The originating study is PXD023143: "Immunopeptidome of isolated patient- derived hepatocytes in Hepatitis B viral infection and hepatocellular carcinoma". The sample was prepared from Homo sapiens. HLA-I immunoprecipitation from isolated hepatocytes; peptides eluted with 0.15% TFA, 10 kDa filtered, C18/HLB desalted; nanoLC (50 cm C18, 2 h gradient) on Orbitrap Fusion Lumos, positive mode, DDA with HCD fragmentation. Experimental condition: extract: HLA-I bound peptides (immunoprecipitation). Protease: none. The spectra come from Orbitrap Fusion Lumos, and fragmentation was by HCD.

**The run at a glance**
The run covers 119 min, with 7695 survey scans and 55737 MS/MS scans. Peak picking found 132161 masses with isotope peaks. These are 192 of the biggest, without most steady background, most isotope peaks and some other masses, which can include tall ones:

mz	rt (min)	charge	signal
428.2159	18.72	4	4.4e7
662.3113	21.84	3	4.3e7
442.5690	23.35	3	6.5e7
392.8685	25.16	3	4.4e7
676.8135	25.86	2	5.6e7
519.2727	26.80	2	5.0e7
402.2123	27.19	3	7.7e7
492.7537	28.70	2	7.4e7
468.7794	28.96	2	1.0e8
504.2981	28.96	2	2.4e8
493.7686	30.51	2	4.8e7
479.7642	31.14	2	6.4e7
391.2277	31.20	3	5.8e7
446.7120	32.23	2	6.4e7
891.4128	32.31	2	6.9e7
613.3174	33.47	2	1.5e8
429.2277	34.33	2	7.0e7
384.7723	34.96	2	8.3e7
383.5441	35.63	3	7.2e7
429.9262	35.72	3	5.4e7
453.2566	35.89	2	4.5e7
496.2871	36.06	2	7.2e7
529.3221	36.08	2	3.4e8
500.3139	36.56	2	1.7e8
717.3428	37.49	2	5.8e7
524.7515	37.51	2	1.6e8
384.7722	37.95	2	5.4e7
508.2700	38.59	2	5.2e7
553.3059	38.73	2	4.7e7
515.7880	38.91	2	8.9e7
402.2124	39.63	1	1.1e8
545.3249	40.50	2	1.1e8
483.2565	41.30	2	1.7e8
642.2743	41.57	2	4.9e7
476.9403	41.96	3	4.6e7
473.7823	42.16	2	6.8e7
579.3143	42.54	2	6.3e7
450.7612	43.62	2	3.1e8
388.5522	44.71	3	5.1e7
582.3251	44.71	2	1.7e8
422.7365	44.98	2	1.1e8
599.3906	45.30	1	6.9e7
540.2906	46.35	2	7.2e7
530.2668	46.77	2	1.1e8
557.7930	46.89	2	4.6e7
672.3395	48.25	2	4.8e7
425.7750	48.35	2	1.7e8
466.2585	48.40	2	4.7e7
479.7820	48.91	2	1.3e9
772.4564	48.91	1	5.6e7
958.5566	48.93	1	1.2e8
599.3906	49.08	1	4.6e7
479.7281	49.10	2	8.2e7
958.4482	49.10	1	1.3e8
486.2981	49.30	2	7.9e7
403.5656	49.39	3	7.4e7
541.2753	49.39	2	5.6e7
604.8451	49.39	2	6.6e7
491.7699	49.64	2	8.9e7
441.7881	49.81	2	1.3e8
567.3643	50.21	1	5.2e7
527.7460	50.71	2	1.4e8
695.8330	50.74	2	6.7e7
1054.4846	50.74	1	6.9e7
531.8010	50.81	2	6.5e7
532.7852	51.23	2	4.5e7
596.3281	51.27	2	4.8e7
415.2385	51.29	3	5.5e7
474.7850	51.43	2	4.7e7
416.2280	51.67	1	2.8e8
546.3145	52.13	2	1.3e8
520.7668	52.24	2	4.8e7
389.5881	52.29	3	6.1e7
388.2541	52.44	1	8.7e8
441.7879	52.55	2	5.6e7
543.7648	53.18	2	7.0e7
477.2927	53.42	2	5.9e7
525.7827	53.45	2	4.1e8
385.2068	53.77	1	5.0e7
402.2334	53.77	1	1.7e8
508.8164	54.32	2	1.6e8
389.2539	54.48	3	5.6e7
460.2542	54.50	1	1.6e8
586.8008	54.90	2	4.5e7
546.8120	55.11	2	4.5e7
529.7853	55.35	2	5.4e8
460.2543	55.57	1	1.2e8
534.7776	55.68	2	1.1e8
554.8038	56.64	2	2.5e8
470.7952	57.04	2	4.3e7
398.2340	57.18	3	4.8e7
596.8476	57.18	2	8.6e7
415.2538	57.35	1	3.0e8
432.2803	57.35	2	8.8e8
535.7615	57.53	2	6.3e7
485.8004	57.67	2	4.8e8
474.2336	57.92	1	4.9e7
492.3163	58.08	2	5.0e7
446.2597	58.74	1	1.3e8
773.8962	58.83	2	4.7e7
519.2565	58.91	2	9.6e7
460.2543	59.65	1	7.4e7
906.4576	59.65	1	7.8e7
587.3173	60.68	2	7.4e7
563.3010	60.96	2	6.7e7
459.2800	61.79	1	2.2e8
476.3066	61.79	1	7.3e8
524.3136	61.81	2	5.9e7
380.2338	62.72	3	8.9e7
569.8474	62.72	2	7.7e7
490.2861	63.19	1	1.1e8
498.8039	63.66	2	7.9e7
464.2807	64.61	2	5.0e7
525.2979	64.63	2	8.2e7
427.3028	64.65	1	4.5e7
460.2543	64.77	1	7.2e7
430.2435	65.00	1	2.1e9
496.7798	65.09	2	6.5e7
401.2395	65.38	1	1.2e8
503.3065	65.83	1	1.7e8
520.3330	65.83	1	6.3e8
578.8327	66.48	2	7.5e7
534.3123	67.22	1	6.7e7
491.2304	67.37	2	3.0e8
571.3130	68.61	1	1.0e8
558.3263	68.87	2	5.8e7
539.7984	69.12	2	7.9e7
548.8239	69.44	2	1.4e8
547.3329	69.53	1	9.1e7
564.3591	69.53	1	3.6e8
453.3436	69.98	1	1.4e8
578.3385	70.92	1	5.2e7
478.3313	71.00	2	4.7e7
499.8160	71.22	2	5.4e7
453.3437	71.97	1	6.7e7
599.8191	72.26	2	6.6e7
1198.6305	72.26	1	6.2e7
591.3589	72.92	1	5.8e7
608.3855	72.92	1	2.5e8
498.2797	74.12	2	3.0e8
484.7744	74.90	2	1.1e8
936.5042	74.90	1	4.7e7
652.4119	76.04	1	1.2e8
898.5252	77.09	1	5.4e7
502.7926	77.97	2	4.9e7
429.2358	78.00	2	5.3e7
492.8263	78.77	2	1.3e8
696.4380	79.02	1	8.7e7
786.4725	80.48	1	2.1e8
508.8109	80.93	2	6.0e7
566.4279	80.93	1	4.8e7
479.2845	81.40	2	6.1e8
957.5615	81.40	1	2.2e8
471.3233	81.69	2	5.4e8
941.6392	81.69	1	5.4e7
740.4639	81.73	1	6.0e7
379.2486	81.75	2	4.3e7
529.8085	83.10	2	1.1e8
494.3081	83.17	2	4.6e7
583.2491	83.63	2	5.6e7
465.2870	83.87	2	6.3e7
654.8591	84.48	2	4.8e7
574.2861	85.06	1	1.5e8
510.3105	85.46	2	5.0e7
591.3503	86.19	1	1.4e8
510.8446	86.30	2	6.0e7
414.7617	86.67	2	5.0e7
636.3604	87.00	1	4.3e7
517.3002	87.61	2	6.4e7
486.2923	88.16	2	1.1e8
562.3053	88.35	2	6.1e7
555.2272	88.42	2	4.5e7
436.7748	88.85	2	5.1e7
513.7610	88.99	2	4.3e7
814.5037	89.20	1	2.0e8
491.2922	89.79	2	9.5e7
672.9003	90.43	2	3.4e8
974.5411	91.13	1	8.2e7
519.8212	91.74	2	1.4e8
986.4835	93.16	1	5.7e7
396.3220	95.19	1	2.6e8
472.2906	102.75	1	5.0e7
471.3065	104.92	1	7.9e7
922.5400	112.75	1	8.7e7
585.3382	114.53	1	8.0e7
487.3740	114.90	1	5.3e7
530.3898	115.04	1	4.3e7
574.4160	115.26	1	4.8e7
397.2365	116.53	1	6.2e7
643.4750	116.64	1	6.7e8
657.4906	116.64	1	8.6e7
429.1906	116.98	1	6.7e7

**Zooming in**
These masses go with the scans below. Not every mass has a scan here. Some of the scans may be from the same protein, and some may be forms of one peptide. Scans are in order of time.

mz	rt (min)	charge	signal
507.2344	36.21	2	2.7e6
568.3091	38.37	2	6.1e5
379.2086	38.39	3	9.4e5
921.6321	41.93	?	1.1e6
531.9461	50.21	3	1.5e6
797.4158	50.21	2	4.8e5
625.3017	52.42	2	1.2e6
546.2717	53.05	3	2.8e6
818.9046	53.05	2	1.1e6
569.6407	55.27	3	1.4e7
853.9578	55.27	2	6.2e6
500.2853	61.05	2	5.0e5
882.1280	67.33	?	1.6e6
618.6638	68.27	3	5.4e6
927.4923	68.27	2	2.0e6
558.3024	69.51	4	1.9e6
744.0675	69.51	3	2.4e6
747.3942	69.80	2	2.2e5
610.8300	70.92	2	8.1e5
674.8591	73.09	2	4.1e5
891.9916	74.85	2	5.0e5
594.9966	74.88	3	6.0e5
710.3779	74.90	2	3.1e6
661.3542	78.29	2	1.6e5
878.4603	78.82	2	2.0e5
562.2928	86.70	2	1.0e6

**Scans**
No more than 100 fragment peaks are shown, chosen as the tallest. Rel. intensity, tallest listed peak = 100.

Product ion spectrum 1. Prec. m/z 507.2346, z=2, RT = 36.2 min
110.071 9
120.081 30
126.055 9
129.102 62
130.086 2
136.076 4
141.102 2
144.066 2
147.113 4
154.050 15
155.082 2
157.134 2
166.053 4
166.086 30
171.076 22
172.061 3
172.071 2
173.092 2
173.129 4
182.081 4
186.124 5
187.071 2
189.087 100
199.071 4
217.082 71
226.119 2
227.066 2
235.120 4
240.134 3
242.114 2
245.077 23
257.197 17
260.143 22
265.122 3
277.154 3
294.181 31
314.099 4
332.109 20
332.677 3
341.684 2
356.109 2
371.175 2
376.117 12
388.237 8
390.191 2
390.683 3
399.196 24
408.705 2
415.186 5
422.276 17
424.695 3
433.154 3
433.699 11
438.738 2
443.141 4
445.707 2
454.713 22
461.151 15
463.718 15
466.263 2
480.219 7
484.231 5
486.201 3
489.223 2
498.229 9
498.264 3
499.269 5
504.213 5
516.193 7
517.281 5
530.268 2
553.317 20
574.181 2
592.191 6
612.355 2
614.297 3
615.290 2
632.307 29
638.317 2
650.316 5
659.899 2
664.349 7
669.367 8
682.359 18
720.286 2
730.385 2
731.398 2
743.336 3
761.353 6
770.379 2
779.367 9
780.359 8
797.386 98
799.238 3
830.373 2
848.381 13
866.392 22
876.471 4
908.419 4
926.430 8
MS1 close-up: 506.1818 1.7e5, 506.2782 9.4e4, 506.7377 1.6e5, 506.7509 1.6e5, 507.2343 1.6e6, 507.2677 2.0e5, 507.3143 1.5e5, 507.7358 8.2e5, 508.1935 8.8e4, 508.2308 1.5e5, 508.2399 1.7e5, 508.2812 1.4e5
Fragment matches:
y1 +F: 166.086
y2 +K: 294.181
y3 +K: 422.276
y4 +M: 553.317
y5 +E: 682.359
y5²⁺: 341.684
y6 +D: 797.386
y6²⁺: 399.196
y7 +E: 926.430
y7²⁺: 463.718
b2 +SE: 217.082
b3 +D: 332.109
b4 +E: 461.151
b5 +M: 592.191
b6 +K: 720.286
b7 +K: 848.381
b7²⁺: 424.695
y2-NH3: 277.154
y5-H2O: 664.349
y5-H2O²⁺: 332.677
y6-NH3: 780.359
y6-H2O²⁺: 390.191
y6-NH3²⁺: 390.683
y7-H2O: 908.419
y7-H2O²⁺: 454.713
b2-H2O: 199.071
b3-H2O: 314.099
b4-H2O: 443.141
b5-H2O: 574.181
b7-H2O: 830.373
a2: 189.087
a4: 433.154
p-H2O²⁺: 498.229
int ED-H2O: 227.066
int ED: 245.077
int KK: 257.197
int MK: 260.143
int DEM: 376.117
int MKK: 388.237
int DEMK: 504.213
int EMKK: 517.281
imm. F: 120.081
Top candidate: SEDEMKKF [near certain]

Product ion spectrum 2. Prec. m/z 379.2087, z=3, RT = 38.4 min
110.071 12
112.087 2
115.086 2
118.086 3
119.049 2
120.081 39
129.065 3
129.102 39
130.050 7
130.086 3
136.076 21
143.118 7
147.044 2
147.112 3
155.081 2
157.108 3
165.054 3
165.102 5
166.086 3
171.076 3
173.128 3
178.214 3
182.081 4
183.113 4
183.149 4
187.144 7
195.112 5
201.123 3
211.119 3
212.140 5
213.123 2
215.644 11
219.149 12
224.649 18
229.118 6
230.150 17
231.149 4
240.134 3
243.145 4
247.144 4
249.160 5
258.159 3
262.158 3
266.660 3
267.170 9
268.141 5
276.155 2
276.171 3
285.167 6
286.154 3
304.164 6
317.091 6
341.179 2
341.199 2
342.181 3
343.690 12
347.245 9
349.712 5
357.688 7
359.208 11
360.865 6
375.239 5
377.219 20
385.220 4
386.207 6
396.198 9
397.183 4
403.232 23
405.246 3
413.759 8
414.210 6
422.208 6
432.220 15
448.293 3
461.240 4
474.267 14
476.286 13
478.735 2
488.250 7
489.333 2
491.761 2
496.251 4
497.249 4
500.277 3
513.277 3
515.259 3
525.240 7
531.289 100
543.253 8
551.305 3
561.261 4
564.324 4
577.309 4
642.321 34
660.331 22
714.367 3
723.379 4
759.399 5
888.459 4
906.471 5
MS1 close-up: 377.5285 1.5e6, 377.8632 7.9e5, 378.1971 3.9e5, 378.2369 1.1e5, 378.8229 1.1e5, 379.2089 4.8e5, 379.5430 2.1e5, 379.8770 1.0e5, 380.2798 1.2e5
Fragment matches:
y1 +V: 118.086
y3 +RE: 403.232
y4 +A: 474.267
y5 +G: 531.289
y6 +E: 660.331
y7 +V: 759.399
y8 +F: 906.471
b2 +TK: 230.150
b3 +F: 377.219
b4 +V: 476.286
y2-H2O: 229.118
y3-H2O: 385.220
y3-NH3: 386.207
y5-H2O: 513.277
y6-H2O: 642.321
y8-H2O: 888.459
b2-H2O: 212.140
b2-NH3: 213.123
b3-H2O: 359.208
a4: 448.293
int GA: 129.065
int FV-CO: 219.149
int FV: 247.144
int KF: 276.171
int GAR: 285.167
int KFV: 375.239
int EGAR: 414.210
imm. R-NH3: 112.087
imm. F: 120.081
Top candidate: TKFVEGAREV [near certain]

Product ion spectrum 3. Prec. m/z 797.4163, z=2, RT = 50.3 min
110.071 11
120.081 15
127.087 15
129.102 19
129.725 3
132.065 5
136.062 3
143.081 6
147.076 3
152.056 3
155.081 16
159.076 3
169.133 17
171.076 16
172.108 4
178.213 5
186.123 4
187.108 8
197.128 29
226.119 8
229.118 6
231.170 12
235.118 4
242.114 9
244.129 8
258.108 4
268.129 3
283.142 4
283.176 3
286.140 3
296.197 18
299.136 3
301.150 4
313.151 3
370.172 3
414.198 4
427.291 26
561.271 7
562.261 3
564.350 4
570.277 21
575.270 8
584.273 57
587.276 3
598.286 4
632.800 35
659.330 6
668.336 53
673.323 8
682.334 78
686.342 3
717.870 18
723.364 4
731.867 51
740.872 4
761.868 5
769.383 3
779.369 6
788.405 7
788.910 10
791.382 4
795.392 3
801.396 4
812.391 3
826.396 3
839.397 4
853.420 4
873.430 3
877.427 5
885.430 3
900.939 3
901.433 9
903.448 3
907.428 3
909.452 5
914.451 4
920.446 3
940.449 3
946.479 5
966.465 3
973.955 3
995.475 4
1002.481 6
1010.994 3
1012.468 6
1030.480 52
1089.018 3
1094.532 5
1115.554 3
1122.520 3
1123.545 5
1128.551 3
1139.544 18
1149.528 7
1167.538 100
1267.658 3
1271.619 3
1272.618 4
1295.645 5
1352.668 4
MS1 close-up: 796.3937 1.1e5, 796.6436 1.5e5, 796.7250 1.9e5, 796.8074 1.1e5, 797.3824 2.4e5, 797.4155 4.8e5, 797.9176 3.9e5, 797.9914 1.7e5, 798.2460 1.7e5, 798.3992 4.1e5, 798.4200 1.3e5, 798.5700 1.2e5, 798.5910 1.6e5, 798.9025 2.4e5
Fragment matches:
y2 +VL: 231.170
y4 +PV: 427.291
y5 +H: 564.350
b5: 587.276
b6 +V: 686.342
b8 +SQ: 901.433
b9 +E: 1030.480
b10 +H: 1167.538
b10²⁺: 584.273
b11²⁺ +P: 632.800
b12²⁺ +V: 682.334
b13²⁺ +V: 731.867
b6-H2O: 668.336
b9-H2O: 1012.468
b10-H2O: 1149.528
b10-H2O²⁺: 575.270
b12-H2O²⁺: 673.323
a9: 1002.481
a10: 1139.544
p-H2O²⁺: 788.405
int PV-CO: 169.133
int VS: 187.108
int PV: 197.128
int HP: 235.118
int QE: 258.108
int PVV: 296.197
imm. H: 110.071
p-H2O²⁺+i: 788.910
Top candidate: EEATRVSQEHPVVL [near certain]

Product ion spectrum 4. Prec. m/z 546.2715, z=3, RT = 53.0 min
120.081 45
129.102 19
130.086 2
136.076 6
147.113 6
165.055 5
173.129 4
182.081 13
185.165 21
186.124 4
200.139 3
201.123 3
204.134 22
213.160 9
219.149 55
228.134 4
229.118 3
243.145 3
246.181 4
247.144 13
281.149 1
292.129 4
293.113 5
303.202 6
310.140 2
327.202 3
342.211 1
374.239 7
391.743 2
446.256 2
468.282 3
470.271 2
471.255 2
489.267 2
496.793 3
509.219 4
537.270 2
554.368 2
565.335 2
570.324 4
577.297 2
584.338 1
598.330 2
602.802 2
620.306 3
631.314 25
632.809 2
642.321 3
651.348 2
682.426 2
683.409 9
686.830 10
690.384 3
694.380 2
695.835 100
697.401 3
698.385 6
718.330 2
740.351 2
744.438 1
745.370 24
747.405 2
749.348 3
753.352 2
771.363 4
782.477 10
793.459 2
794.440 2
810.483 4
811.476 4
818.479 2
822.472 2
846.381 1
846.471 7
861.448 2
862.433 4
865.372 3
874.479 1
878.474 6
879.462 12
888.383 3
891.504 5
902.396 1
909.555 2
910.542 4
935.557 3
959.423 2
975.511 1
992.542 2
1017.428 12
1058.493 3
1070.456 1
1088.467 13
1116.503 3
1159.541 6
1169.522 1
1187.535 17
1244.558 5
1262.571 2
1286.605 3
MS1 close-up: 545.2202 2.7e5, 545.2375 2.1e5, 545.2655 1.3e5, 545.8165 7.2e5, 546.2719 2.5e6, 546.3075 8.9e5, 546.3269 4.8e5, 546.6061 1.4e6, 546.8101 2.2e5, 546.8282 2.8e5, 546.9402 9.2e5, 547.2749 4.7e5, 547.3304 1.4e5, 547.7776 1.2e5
Fragment matches:
y1 +K: 147.113
y2 +G: 204.134
y3 +V: 303.202
y4 +A: 374.239
y5 +D: 489.267
y6 +M: 620.306
y7 +E: 749.348
y11²⁺: 602.802
y12²⁺ +G: 631.314
y13²⁺ +E: 695.835
y14²⁺ +V: 745.370
b2 +FV: 247.144
y1-H2O: 129.102
y1-NH3: 130.086
y2-H2O: 186.124
y5-H2O: 471.255
y13-H2O²⁺: 686.830
a2: 219.149
int VE-CO: 201.123
int AVG: 228.134
int VE: 229.118
imm. F: 120.081
Top candidate: FVEGAREVEMDAVGK [near certain]

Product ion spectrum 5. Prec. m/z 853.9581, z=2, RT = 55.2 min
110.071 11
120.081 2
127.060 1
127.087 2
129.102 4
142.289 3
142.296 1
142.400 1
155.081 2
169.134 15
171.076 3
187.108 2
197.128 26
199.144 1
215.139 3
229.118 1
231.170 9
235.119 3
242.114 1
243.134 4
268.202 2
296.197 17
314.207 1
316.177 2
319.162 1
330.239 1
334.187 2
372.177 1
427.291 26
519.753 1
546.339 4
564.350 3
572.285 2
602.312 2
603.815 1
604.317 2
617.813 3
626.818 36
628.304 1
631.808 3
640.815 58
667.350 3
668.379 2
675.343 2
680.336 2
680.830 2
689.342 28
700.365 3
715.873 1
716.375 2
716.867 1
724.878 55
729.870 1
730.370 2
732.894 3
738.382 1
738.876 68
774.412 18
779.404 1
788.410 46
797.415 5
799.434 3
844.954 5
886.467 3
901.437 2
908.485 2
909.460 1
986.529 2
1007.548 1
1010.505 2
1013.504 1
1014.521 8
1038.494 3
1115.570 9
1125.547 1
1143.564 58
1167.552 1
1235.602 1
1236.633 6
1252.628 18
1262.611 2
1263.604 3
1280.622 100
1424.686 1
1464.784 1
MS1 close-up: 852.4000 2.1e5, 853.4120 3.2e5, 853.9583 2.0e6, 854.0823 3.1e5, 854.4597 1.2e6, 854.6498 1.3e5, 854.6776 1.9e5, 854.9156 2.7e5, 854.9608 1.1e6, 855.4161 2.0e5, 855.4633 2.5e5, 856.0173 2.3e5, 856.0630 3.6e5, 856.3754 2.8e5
Compared with scan 3, this peptide measures about 113.08 Da heavier. The peaks in common include scan 3's y2, y4 and y5. Moved by the same mass: that scan's b5 to 700.365 (b6 here), b6 to 799.434 (b7 here), b8 to 1014.521 (b9 here), b9 to 1143.564 (b10 here), b10 to 1280.622 (b11 here).
Fragment matches:
y2 +VL: 231.170
y3 +V: 330.239
y4 +P: 427.291
y5 +H: 564.350
y8 +SQE: 908.485
y9 +V: 1007.548
y12²⁺ +ATR: 668.379
y13 +E: 1464.784
y13²⁺: 732.894
y14²⁺ +E: 797.415
b2 +LE: 243.134
b3 +E: 372.177
b6 +ATR: 700.365
b7 +V: 799.434
b8 +S: 886.467
b9 +Q: 1014.521
b10 +E: 1143.564
b10²⁺: 572.285
b11 +H: 1280.622
b11²⁺: 640.815
b12²⁺ +P: 689.342
b13²⁺ +V: 738.876
b14²⁺ +V: 788.410
b10-H2O: 1125.547
b11-H2O: 1262.611
b11-NH3: 1263.604
b11-H2O²⁺: 631.808
b12-H2O²⁺: 680.336
b12-NH3²⁺: 680.830
b13-H2O²⁺: 729.870
b14-H2O²⁺: 779.404
a2: 215.139
a9: 986.529
a10: 1115.570
a11: 1252.628
p-H2O²⁺: 844.954
int PV-CO: 169.134
int VS: 187.108
int PV: 197.128
int VV: 199.144
int HP: 235.119
int PVV: 296.197
int HPV: 334.187
imm. H: 110.071
b13-H2O²⁺+i: 730.370
Top candidate: LEEATRVSQEHPVVL [near certain]

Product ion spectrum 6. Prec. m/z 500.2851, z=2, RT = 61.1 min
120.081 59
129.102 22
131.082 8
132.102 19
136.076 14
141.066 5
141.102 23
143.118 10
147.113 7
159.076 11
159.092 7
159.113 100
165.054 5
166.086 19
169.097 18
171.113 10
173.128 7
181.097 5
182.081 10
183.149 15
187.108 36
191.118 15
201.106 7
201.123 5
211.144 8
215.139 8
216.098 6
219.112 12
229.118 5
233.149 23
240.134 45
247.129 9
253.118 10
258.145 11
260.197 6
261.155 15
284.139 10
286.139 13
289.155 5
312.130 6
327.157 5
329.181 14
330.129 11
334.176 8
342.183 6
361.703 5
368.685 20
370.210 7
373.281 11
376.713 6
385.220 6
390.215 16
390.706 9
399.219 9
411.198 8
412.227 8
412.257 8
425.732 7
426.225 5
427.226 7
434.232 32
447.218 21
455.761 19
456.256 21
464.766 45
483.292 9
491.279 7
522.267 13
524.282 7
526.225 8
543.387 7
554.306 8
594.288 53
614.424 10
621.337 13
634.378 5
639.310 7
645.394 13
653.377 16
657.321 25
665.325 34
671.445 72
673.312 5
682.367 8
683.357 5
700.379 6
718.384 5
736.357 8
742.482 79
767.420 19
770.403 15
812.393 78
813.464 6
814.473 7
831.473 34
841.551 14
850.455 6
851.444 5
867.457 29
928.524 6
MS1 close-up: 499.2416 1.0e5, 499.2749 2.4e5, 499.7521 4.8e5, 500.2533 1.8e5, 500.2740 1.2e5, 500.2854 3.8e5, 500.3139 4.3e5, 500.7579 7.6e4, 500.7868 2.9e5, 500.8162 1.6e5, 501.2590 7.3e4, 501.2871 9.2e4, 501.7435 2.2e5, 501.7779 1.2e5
Fragment matches:
y1 +L: 132.102
y2 +T: 233.149
y6: 645.394
y7 +W: 831.473
y8 +P: 928.524
y8²⁺: 464.766
b2 +AP: 169.097
b5 +WKA: 554.306
b6 +V: 653.377
b7 +N: 767.420
y2-H2O: 215.139
y3-H2O: 329.181
y7-H2O: 813.464
y8-H2O²⁺: 455.761
y8-NH3²⁺: 456.256
b8-H2O: 850.455
b8-NH3: 851.444
b8-H2O²⁺: 425.732
b8-NH3²⁺: 426.225
a2: 141.102
p-H2O²⁺: 491.279
imm. W: 159.092
Top candidate: APWKAVNTL [near certain]

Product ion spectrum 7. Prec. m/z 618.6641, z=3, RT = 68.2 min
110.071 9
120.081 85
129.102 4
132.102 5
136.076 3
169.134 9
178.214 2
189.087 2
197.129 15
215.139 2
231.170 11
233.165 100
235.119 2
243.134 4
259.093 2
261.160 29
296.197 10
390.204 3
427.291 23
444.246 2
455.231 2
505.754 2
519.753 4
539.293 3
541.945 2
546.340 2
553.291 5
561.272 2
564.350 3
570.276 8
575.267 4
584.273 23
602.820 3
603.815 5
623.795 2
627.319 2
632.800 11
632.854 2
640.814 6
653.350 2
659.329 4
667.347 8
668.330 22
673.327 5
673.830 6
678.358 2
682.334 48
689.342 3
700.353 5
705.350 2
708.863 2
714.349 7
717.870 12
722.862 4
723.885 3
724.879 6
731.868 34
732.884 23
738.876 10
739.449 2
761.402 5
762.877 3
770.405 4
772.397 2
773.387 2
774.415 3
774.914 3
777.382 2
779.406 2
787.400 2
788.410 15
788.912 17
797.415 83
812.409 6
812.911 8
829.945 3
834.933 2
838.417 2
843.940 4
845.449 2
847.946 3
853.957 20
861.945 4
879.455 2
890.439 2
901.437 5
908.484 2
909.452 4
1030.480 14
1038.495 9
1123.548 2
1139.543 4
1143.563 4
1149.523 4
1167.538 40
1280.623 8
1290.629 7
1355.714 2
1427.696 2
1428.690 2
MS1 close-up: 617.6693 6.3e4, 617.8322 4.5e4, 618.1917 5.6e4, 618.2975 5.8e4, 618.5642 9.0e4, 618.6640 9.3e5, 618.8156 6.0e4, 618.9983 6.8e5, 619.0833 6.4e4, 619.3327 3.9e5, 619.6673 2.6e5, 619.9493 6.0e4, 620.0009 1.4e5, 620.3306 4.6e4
Against scan 5, this peptide measures about 147.07 Da heavier. Shared peaks include that scan's y2, y4, y5, y8 and y14²⁺. Moved by the same mass, divided by the ion's charge: that scan's b2 to 390.204 (b3 here), b10 to 1290.629 (b11 here), b11 to 1427.696 (b12 here), b11²⁺ to 714.349 (b12²⁺ here), b12²⁺ to 762.877 (b13²⁺ here).
Fragment matches:
y1 +L: 132.102
y2 +V: 231.170
y4 +PV: 427.291
y5 +H: 564.350
y8 +SQE: 908.484
y11²⁺ +TRV: 632.854
y14²⁺ +EEA: 797.415
y15²⁺ +L: 853.957
b2 +FL: 261.160
b3 +E: 390.204
b11: 1290.629
b12 +H: 1427.696
b12²⁺: 714.349
b13²⁺ +P: 762.877
b14²⁺ +V: 812.409
b15²⁺ +V: 861.945
y13-H2O²⁺: 723.885
y14-H2O²⁺: 788.410
y15-NH3²⁺: 845.449
b12-H2O²⁺: 705.350
a2: 233.165
int PV-CO: 169.134
int PV: 197.129
int LE-CO: 215.139
int HP: 235.119
int LE: 243.134
int EE: 259.093
int PVV: 296.197
imm. H: 110.071
imm. F: 120.081
y14-H2O²⁺+i: 788.912
b14²⁺+i: 812.911
b12+i: 1428.690
Top candidate: FLEEATRVSQEHPVVL [near certain]

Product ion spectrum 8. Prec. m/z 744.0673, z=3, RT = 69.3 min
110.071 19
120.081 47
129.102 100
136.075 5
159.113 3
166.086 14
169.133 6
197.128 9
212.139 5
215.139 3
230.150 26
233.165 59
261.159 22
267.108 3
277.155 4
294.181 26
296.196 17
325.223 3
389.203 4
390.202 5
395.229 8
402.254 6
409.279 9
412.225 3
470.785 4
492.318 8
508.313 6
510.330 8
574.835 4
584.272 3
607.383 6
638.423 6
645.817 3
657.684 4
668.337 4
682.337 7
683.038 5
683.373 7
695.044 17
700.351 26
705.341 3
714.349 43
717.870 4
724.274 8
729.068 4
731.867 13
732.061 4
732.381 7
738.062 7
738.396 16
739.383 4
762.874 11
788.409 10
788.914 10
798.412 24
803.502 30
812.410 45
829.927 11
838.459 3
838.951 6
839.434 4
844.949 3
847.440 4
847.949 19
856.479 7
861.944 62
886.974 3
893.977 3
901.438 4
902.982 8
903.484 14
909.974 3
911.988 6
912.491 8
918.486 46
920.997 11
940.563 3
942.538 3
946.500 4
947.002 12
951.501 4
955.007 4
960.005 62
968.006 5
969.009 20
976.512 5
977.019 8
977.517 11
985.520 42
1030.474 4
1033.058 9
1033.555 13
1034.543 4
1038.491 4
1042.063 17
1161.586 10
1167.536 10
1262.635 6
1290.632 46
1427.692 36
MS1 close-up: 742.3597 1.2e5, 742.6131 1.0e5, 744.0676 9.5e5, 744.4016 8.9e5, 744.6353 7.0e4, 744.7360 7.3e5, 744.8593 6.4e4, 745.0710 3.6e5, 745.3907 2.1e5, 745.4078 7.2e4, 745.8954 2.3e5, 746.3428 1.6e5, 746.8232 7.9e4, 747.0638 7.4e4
Compared with scan 7, this peptide measures about 376.21 Da heavier. Recurring here: that scan's b2, b3, b11, b12, b12²⁺, b13²⁺, b14²⁺ and b15²⁺. Shifted by that mass, divided by the ion's charge: that scan's y1 to 508.313 (y4 here), y2 to 607.383 (y5 here), y4 to 803.502 (y7 here), y5 to 940.563 (y8 here), y14²⁺ to 985.520 (y17²⁺ here).
Fragment matches:
y1 +F: 166.086
y2 +K: 294.181
y3 +T: 395.229
y4 +L: 508.313
y5 +V: 607.383
y7 +PV: 803.502
y7²⁺: 402.254
y8 +H: 940.563
y8²⁺: 470.785
y15²⁺: 856.479
y16²⁺ +E: 920.997
y17²⁺ +E: 985.520
y18²⁺ +L: 1042.063
y18³⁺: 695.044
b2 +FL: 261.159
b3 +E: 390.202
b8: 946.500
b10 +SQ: 1161.586
b11 +E: 1290.632
b11²⁺: 645.817
b12 +H: 1427.692
b12²⁺: 714.349
b13²⁺ +P: 762.874
b14²⁺ +V: 812.410
b15²⁺ +V: 861.944
b16²⁺ +L: 918.486
b17²⁺ +T: 969.009
b18²⁺ +K: 1033.058
y2-NH3: 277.155
y12-H2O²⁺: 683.373
y16-H2O²⁺: 911.988
y16-NH3²⁺: 912.491
y17-H2O²⁺: 976.512
y18-NH3²⁺: 1033.555
b12-H2O²⁺: 705.341
b16-NH3²⁺: 909.974
b17-H2O²⁺: 960.005
a2: 233.165
a11: 1262.635
p-H2O³⁺: 738.062
p-NH3³⁺: 738.396
int PV-CO: 169.133
int PV: 197.128
int TK-H2O: 212.139
int LT: 215.139
int TK: 230.150
int EH: 267.108
int PVV: 296.196
int PVVL: 409.279
int PVVLT: 510.330
int PVVLTK: 638.423
imm. H: 110.071
imm. F: 120.081
y17-H2O²⁺+i: 977.019
y17-H2O²⁺+2i: 977.517
Top candidate: FLEEATRVSQEHPVVLTKF [near certain]

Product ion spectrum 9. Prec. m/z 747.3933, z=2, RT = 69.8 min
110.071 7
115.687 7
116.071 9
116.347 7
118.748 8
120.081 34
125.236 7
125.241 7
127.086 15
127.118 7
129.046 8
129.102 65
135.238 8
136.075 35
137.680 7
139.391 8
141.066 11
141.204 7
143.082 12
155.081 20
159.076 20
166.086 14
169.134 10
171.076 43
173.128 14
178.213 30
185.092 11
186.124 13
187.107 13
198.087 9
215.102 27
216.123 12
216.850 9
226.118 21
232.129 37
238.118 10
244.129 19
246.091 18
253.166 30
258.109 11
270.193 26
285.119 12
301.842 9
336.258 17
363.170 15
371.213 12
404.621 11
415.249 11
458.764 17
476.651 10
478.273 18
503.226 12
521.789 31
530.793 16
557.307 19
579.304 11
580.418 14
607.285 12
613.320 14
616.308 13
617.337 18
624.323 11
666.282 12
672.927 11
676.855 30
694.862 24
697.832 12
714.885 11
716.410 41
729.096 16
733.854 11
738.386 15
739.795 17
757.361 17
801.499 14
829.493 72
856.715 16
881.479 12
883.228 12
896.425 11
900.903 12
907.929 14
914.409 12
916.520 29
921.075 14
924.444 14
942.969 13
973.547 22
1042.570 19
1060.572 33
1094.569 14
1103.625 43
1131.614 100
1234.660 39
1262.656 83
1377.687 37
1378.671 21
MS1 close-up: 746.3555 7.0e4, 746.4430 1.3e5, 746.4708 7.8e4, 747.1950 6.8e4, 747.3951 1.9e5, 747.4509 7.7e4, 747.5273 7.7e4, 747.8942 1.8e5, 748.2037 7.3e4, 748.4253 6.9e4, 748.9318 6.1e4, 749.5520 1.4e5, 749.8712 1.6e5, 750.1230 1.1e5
Fragment matches:
y2 +NV: 232.129
y3 +M: 363.170
b2 +LR: 270.193
b5 +PSY: 617.337
b6 +V: 716.410
b7 +L: 829.493
b7²⁺: 415.249
b8 +S: 916.520
b8²⁺: 458.764
b9 +G: 973.547
b10 +S: 1060.572
b10²⁺: 530.793
b11 +A: 1131.614
b12 +M: 1262.656
y2-NH3: 215.102
y5-H2O: 503.226
b2-NH3: 253.166
b9-H2O²⁺: 478.273
b10-H2O: 1042.570
b10-H2O²⁺: 521.789
b11-H2O²⁺: 557.307
a7: 801.499
a11: 1103.625
a12: 1234.660
p-H2O²⁺: 738.386
imm. Y: 136.075
Top candidate: LRPSYVLSGSAMNV [near certain]

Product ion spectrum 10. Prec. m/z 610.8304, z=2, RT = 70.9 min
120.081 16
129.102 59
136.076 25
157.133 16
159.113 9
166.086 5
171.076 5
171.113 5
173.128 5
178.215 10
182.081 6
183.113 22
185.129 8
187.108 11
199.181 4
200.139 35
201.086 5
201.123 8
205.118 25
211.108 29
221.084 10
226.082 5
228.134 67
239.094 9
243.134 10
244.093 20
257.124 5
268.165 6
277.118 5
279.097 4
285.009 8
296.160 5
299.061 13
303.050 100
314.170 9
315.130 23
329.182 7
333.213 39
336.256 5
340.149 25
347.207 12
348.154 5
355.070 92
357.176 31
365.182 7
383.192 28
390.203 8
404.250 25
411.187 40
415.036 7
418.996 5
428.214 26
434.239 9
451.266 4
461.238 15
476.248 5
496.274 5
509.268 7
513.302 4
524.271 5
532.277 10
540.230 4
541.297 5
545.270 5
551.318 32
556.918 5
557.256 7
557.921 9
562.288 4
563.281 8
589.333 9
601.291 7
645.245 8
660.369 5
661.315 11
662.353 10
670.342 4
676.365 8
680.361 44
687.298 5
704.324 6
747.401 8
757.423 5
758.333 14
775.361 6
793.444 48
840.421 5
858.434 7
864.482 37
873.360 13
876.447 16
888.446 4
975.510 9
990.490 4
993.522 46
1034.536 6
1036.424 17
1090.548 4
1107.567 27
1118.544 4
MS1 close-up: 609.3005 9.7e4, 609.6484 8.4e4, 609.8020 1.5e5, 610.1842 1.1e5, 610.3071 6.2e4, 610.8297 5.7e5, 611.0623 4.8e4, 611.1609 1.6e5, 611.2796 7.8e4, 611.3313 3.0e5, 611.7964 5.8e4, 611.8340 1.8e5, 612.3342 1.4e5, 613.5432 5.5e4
Fragment matches:
y2 +SV: 205.118
y3 +K: 333.213
y4 +A: 404.250
y5 +F: 551.318
y6 +E: 680.361
y7 +L: 793.444
y8 +A: 864.482
y9 +E: 993.522
y10 +N: 1107.567
b2 +LN: 228.134
b3 +E: 357.176
b4 +A: 428.214
b5 +L: 541.297
b6 +E: 670.342
b8 +FA: 888.446
y2-H2O: 187.108
y6-H2O: 662.353
y9-H2O: 975.510
y10-NH3: 1090.548
b2-NH3: 211.108
b3-NH3: 340.149
b4-NH3: 411.187
b5-NH3: 524.271
a2: 200.139
a3: 329.182
a5: 513.302
int AL-CO: 157.133
int AL: 185.129
int EA: 201.086
int NE-H2O: 226.082
int LE: 243.134
int NE: 244.093
int EF: 277.118
int EAL-H2O: 296.160
int EAL: 314.170
int NEA: 315.130
int FAK: 347.207
int EFA: 348.154
int LEF: 390.203
int FAKS: 434.239
int ALEF: 461.238
int EFAK: 476.248
imm. F: 120.081
Top candidate: LNEALEFAKSV [near certain]

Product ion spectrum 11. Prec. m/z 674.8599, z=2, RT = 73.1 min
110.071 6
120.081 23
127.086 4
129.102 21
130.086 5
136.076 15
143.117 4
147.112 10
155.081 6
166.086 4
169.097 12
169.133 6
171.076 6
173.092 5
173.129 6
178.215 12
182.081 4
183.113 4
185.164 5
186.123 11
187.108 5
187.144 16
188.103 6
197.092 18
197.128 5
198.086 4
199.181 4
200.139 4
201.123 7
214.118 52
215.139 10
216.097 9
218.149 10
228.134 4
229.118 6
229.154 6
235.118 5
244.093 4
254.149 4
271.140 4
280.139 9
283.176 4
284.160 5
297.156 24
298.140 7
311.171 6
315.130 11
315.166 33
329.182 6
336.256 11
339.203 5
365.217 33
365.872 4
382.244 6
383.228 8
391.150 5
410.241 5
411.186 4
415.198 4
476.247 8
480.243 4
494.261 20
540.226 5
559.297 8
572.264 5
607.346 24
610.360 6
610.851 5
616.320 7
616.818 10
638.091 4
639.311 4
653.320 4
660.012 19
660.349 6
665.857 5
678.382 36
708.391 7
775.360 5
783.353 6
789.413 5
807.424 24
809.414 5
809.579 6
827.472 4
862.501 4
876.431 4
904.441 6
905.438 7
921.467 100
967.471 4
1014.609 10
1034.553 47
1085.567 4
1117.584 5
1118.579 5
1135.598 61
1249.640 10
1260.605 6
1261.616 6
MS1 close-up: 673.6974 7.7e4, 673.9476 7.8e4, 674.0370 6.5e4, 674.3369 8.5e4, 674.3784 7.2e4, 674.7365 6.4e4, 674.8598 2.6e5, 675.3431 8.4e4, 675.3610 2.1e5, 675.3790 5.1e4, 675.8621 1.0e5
Fragment matches:
y1 +K: 147.112
y2 +A: 218.149
y3 +F: 365.217
y4 +E: 494.261
y5 +L: 607.346
y6 +A: 678.382
y7 +E: 807.424
y8 +N: 921.467
y9 +L: 1034.553
y10 +T: 1135.598
y11 +N: 1249.640
b2 +VN: 214.118
b3 +T: 315.166
y1-H2O: 129.102
y1-NH3: 130.086
y2-H2O: 200.139
y2-NH3: 201.123
y4-H2O: 476.247
y7-H2O: 789.413
y8-NH3: 904.441
y10-H2O: 1117.584
y10-NH3: 1118.579
y10-H2O²⁺: 559.297
y11-H2O²⁺: 616.320
b2-NH3: 197.092
b3-H2O: 297.156
b3-NH3: 298.140
b4-H2O: 410.241
b6-H2O: 653.320
b9-NH3: 967.471
a2: 186.123
p-H2O²⁺: 665.857
int TL-CO: 187.144
int NT-CO: 188.103
int TL-H2O: 197.128
int NT-H2O: 198.086
int TL: 215.139
int NT: 216.097
int LN: 228.134
int NE: 244.093
int NTL-H2O: 311.171
int NEA: 315.130
int NTL: 329.182
imm. F: 120.081
y11-H2O²⁺+i: 616.818
y8-NH3+i: 905.438
Top candidate: VNTLNEALEFAK [near certain]

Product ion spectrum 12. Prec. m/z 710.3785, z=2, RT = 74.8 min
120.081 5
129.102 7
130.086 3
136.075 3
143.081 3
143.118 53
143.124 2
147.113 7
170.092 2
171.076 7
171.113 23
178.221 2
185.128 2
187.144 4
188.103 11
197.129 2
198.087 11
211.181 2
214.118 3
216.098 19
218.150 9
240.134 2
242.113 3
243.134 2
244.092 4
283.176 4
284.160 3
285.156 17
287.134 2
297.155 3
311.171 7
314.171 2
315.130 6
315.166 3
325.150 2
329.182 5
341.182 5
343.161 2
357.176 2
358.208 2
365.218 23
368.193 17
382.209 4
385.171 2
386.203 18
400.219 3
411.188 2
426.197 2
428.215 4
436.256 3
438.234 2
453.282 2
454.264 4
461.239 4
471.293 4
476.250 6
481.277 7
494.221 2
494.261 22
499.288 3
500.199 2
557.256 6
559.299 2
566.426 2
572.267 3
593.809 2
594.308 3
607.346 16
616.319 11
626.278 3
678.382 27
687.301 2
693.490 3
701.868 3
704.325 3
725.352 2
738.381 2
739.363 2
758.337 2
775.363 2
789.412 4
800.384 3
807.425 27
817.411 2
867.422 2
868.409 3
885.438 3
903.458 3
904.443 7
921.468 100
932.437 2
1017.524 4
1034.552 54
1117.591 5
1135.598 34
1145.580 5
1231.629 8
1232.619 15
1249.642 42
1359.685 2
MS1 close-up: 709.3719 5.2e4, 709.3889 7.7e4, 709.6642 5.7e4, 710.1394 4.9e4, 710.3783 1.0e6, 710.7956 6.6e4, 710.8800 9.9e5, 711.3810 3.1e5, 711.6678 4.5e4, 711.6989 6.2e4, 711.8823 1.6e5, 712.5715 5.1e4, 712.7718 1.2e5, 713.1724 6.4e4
Against scan 11, the neutral mass is about 71.04 Da heavier. Shared peaks include that scan's y4, y5, y6, y7, y8, y9, y10 and y11. Shifted by that mass: scan 11's b2 to 285.156 (b3 here), b3 to 386.203 (b4 here).
Fragment matches:
y1 +K: 147.113
y2 +A: 218.150
y3 +F: 365.218
y4 +E: 494.261
y5 +L: 607.346
y6 +A: 678.382
y7 +E: 807.425
y8 +N: 921.468
y8²⁺: 461.239
y9 +L: 1034.552
y10 +T: 1135.598
y11 +N: 1249.642
b2 +AV: 171.113
b3 +N: 285.156
b4 +T: 386.203
b5 +L: 499.288
y1-H2O: 129.102
y1-NH3: 130.086
y4-H2O: 476.250
y7-H2O: 789.412
y8-H2O: 903.458
y8-NH3: 904.443
y9-NH3: 1017.524
y10-H2O: 1117.591
y10-H2O²⁺: 559.299
y11-H2O: 1231.629
y11-NH3: 1232.619
y11-H2O²⁺: 616.319
b4-H2O: 368.193
b5-H2O: 481.277
b7-NH3: 725.352
a2: 143.118
a4: 358.208
a5: 471.293
p-NH3²⁺: 701.868
int AL: 185.128
int NT-CO: 188.103
int NT-H2O: 198.087
int VN: 214.118
int NT: 216.098
int LE: 243.134
int NE: 244.092
int VNT-H2O: 297.155
int NTL-H2O: 311.171
int EAL: 314.171
int NEA: 315.130
int VNT: 315.166
int NTL: 329.182
int LNE: 357.176
int LNEA: 428.215
imm. F: 120.081
Top candidate: AVNTLNEALEFAK [near certain]

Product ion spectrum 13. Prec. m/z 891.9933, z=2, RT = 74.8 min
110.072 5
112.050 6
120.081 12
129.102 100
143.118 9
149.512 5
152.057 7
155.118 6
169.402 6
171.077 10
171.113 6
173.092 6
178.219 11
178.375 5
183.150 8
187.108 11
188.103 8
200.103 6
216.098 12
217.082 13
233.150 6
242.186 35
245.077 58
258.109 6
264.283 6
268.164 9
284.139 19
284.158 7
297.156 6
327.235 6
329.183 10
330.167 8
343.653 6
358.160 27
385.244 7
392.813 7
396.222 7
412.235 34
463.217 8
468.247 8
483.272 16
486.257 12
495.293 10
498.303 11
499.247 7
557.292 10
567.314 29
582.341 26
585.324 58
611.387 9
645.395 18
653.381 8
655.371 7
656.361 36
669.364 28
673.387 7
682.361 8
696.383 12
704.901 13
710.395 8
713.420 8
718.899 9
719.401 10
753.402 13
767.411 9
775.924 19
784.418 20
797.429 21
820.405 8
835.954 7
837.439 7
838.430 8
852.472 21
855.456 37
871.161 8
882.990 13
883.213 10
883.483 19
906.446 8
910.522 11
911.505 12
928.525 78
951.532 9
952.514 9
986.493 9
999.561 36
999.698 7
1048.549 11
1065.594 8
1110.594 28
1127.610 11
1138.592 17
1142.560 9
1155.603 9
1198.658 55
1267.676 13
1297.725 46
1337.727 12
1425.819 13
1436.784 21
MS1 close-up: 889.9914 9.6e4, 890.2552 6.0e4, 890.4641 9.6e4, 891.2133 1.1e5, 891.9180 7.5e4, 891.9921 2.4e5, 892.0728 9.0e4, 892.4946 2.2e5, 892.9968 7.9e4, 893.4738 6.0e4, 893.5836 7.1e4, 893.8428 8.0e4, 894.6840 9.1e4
Against scan 6, this peptide measures about 783.42 Da heavier. Shared peaks include that scan's y2, y6 and y8. Moved by the same mass: that scan's b2 to 952.514 (b9 here), b5 to 1337.727 (b12 here), b6 to 1436.784 (b13 here).
Fragment matches:
y2 +TL: 233.150
y6: 645.395
y8 +PW: 928.525
y9 +A: 999.561
y10 +Q: 1127.610
y11 +A: 1198.658
y12 +V: 1297.725
y13 +K: 1425.819
y13²⁺: 713.420
b2 +DE: 245.077
b3 +L: 358.160
b4 +K: 486.257
b5 +V: 585.324
b6 +A: 656.361
b7 +Q: 784.418
b8 +A: 855.456
b9 +P: 952.514
b10 +W: 1138.592
b12 +KA: 1337.727
b12²⁺: 669.364
b13 +V: 1436.784
b13²⁺: 718.899
b14²⁺ +N: 775.924
y3-H2O: 329.183
y8-H2O: 910.522
y8-NH3: 911.505
y10-NH3: 1110.594
y13-NH3²⁺: 704.901
b4-H2O: 468.247
b5-H2O: 567.314
b8-H2O: 837.439
b8-NH3: 838.430
b14-NH3²⁺: 767.411
a2: 217.082
a3: 330.167
p-H2O²⁺: 882.990
p-NH3²⁺: 883.483
int VA-CO: 143.118
int VA: 171.113
int NT-CO: 188.103
int AQ: 200.103
int NT: 216.098
int LK: 242.186
int PW: 284.139
int QAP: 297.156
int PWK: 412.235
int APWK: 483.272
int PWKAV: 582.341
int PWKAVN: 696.383
b13²⁺+i: 719.401
Top candidate: DELKVAQAPWKAVNTL [near certain]

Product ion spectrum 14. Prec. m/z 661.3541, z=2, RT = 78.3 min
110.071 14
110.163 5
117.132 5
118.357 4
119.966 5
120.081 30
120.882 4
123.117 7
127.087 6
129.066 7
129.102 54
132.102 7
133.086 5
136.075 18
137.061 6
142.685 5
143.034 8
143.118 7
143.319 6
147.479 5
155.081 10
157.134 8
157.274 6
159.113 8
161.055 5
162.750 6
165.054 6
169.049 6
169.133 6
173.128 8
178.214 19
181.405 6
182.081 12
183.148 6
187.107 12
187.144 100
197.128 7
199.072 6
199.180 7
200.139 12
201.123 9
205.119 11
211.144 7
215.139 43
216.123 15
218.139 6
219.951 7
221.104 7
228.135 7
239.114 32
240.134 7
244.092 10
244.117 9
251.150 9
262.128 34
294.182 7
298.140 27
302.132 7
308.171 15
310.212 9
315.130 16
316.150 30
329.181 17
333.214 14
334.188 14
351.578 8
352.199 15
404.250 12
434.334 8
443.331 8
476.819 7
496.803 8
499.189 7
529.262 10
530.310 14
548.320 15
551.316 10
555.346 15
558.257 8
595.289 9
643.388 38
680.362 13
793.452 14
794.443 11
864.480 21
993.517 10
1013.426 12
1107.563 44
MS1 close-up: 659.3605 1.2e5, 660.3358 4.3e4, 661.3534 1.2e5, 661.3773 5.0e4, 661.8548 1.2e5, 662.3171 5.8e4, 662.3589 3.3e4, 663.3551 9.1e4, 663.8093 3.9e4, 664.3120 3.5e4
Against scan 10, this peptide measures about 101.05 Da heavier. Recurring here: that scan's y3, y4, y5, y6, y7, y8, y9 and y10. Moved by the same mass: scan 10's b2 to 329.181 (b3 here), b4 to 529.262 (b5 here).
Fragment matches:
y2 +SV: 205.119
y3 +K: 333.214
y4 +A: 404.250
y5 +F: 551.316
y6 +E: 680.362
y7 +L: 793.452
y8 +A: 864.480
y9 +E: 993.517
y10 +N: 1107.563
b2 +TL: 215.139
b3 +N: 329.181
b5 +EA: 529.262
y2-H2O: 187.107
b2-H2O: 197.128
a2: 187.144
int NEA: 315.130
imm. F: 120.081
Top candidate: TLNEALEFAKSV [near certain]

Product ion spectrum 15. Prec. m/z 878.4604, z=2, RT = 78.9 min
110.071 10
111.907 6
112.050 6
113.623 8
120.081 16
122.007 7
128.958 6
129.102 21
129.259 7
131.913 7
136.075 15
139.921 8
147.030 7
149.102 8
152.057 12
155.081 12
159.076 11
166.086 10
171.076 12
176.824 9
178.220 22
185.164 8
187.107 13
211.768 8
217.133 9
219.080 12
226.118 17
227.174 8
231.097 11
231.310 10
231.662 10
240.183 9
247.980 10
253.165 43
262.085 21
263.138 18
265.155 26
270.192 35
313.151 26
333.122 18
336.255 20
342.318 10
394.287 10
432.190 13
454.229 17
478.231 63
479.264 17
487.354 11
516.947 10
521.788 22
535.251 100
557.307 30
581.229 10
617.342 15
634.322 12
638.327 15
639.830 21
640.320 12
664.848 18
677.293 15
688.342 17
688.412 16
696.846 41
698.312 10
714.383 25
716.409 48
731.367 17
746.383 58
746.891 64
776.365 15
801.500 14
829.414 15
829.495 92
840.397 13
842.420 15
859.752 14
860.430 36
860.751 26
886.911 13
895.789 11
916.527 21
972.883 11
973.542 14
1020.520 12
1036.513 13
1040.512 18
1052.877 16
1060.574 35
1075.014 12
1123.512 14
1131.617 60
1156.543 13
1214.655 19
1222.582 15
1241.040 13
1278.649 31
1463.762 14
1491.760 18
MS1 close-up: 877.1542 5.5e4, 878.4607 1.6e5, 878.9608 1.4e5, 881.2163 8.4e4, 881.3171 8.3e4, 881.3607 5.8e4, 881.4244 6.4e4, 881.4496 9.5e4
Compared with scan 9, the neutral mass is about 262.13 Da heavier. Shared peaks include scan 9's b2, b5, b6, b7, b8, b9, b10 and b11.
Fragment matches:
y1 +F: 166.086
y2 +V: 265.155
y8: 840.397
y10 +LS: 1040.512
b2 +LR: 270.192
b5 +PSY: 617.342
b6 +V: 716.409
b7 +L: 829.495
b8 +S: 916.527
b9 +G: 973.542
b10 +S: 1060.574
b11 +A: 1131.617
b12 +M[Oxidation]: 1278.649
b12²⁺: 639.830
b13²⁺ +N: 696.846
b14 +V: 1491.760
b14²⁺: 746.383
b2-NH3: 253.165
b10-H2O²⁺: 521.788
b11-H2O²⁺: 557.307
b12-CH4SO: 1214.655
b13-NH3²⁺: 688.342
a6: 688.412
a7: 801.500
a14: 1463.762
int AM[Oxidation]N: 333.122
int AM[Oxidation]NV: 432.190
imm. F: 120.081
imm. Y: 136.075
b14²⁺+i: 746.891
Top candidate: LRPSYVLSGSAM[Oxidation]NVVF [near certain]

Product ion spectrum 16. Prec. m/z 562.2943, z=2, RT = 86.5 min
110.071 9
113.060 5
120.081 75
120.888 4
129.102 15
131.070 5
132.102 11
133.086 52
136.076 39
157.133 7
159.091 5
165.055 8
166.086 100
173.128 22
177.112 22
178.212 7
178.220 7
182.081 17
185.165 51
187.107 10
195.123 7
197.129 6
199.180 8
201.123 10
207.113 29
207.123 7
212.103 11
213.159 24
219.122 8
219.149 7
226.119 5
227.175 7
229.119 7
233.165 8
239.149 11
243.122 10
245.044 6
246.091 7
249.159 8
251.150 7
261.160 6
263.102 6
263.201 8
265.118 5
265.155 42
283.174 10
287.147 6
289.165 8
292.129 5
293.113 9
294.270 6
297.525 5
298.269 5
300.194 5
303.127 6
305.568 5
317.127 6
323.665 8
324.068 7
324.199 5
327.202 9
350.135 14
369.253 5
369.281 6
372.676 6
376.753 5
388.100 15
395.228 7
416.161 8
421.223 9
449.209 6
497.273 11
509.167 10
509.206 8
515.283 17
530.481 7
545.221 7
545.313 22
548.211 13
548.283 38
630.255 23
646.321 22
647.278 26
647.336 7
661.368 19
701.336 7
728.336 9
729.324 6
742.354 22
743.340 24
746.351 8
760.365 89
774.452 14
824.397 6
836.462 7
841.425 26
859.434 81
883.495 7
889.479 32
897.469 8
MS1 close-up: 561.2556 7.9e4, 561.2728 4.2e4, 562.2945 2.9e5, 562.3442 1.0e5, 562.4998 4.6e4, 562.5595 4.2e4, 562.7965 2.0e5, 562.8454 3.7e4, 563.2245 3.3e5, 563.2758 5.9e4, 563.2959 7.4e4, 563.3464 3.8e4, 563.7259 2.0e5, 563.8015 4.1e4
Against scan 15, this peptide measures about 632.33 Da lighter. The peaks in common include that scan's y1 and y2. Shifted by that mass: that scan's b12 to 646.321 (b7 here), b14 to 859.434 (b9 here).
Fragment matches:
y1 +F: 166.086
y2 +V: 265.155
y8: 824.397
b2 +VL: 213.159
b3 +S: 300.194
b6 +GSA: 515.283
b7 +M: 646.321
b8 +N: 760.365
b9 +V: 859.434
b6-H2O: 497.273
b8-H2O: 742.354
b8-NH3: 743.340
b9-H2O: 841.425
a2: 185.165
int AMN: 317.127
imm. F: 120.081
Top candidate: VLSGSAMNVVF [near certain]

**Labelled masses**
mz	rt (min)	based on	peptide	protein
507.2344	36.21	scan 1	SEDEMKKF	CPS1
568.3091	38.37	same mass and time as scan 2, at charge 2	TKFVEGAREV	CPS1
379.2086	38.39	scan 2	TKFVEGAREV	CPS1
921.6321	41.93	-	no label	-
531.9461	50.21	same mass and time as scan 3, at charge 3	EEATRVSQEHPVVL	CPS1
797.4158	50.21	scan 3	EEATRVSQEHPVVL	CPS1
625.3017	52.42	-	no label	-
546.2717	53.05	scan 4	FVEGAREVEMDAVGK	CPS1
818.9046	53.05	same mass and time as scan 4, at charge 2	FVEGAREVEMDAVGK	CPS1
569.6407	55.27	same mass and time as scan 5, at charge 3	LEEATRVSQEHPVVL	CPS1
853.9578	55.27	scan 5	LEEATRVSQEHPVVL	CPS1
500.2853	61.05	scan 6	APWKAVNTL	CPS1
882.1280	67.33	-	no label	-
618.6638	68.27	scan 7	FLEEATRVSQEHPVVL	CPS1
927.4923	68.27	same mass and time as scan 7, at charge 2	FLEEATRVSQEHPVVL	CPS1
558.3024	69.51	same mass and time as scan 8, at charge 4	FLEEATRVSQEHPVVLTKF	CPS1
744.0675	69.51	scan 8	FLEEATRVSQEHPVVLTKF	CPS1
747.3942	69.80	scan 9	LRPSYVLSGSAMNV	CPS1
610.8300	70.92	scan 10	LNEALEFAKSV	CPS1
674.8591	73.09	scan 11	VNTLNEALEFAK	CPS1
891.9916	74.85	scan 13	DELKVAQAPWKAVNTL	CPS1
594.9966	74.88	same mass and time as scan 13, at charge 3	DELKVAQAPWKAVNTL	CPS1
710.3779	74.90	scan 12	AVNTLNEALEFAK	CPS1
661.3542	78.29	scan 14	TLNEALEFAKSV	CPS1
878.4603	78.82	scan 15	LRPSYVLSGSAM[Oxidation]NVVF	CPS1
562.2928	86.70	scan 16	VLSGSAMNVVF	CPS1

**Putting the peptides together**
- Scans 1, 2, 3, 4, 5, 6, 7, 8, 9, 10, 11, 12, 13, 14, 15 and 16: 16 peptides of Carbamoyl-phosphate synthase [ammonia], mitochondrial (CPS1, P31327). These scans cover residues 1097-1122 and 1128-1183 of its 1500 residues.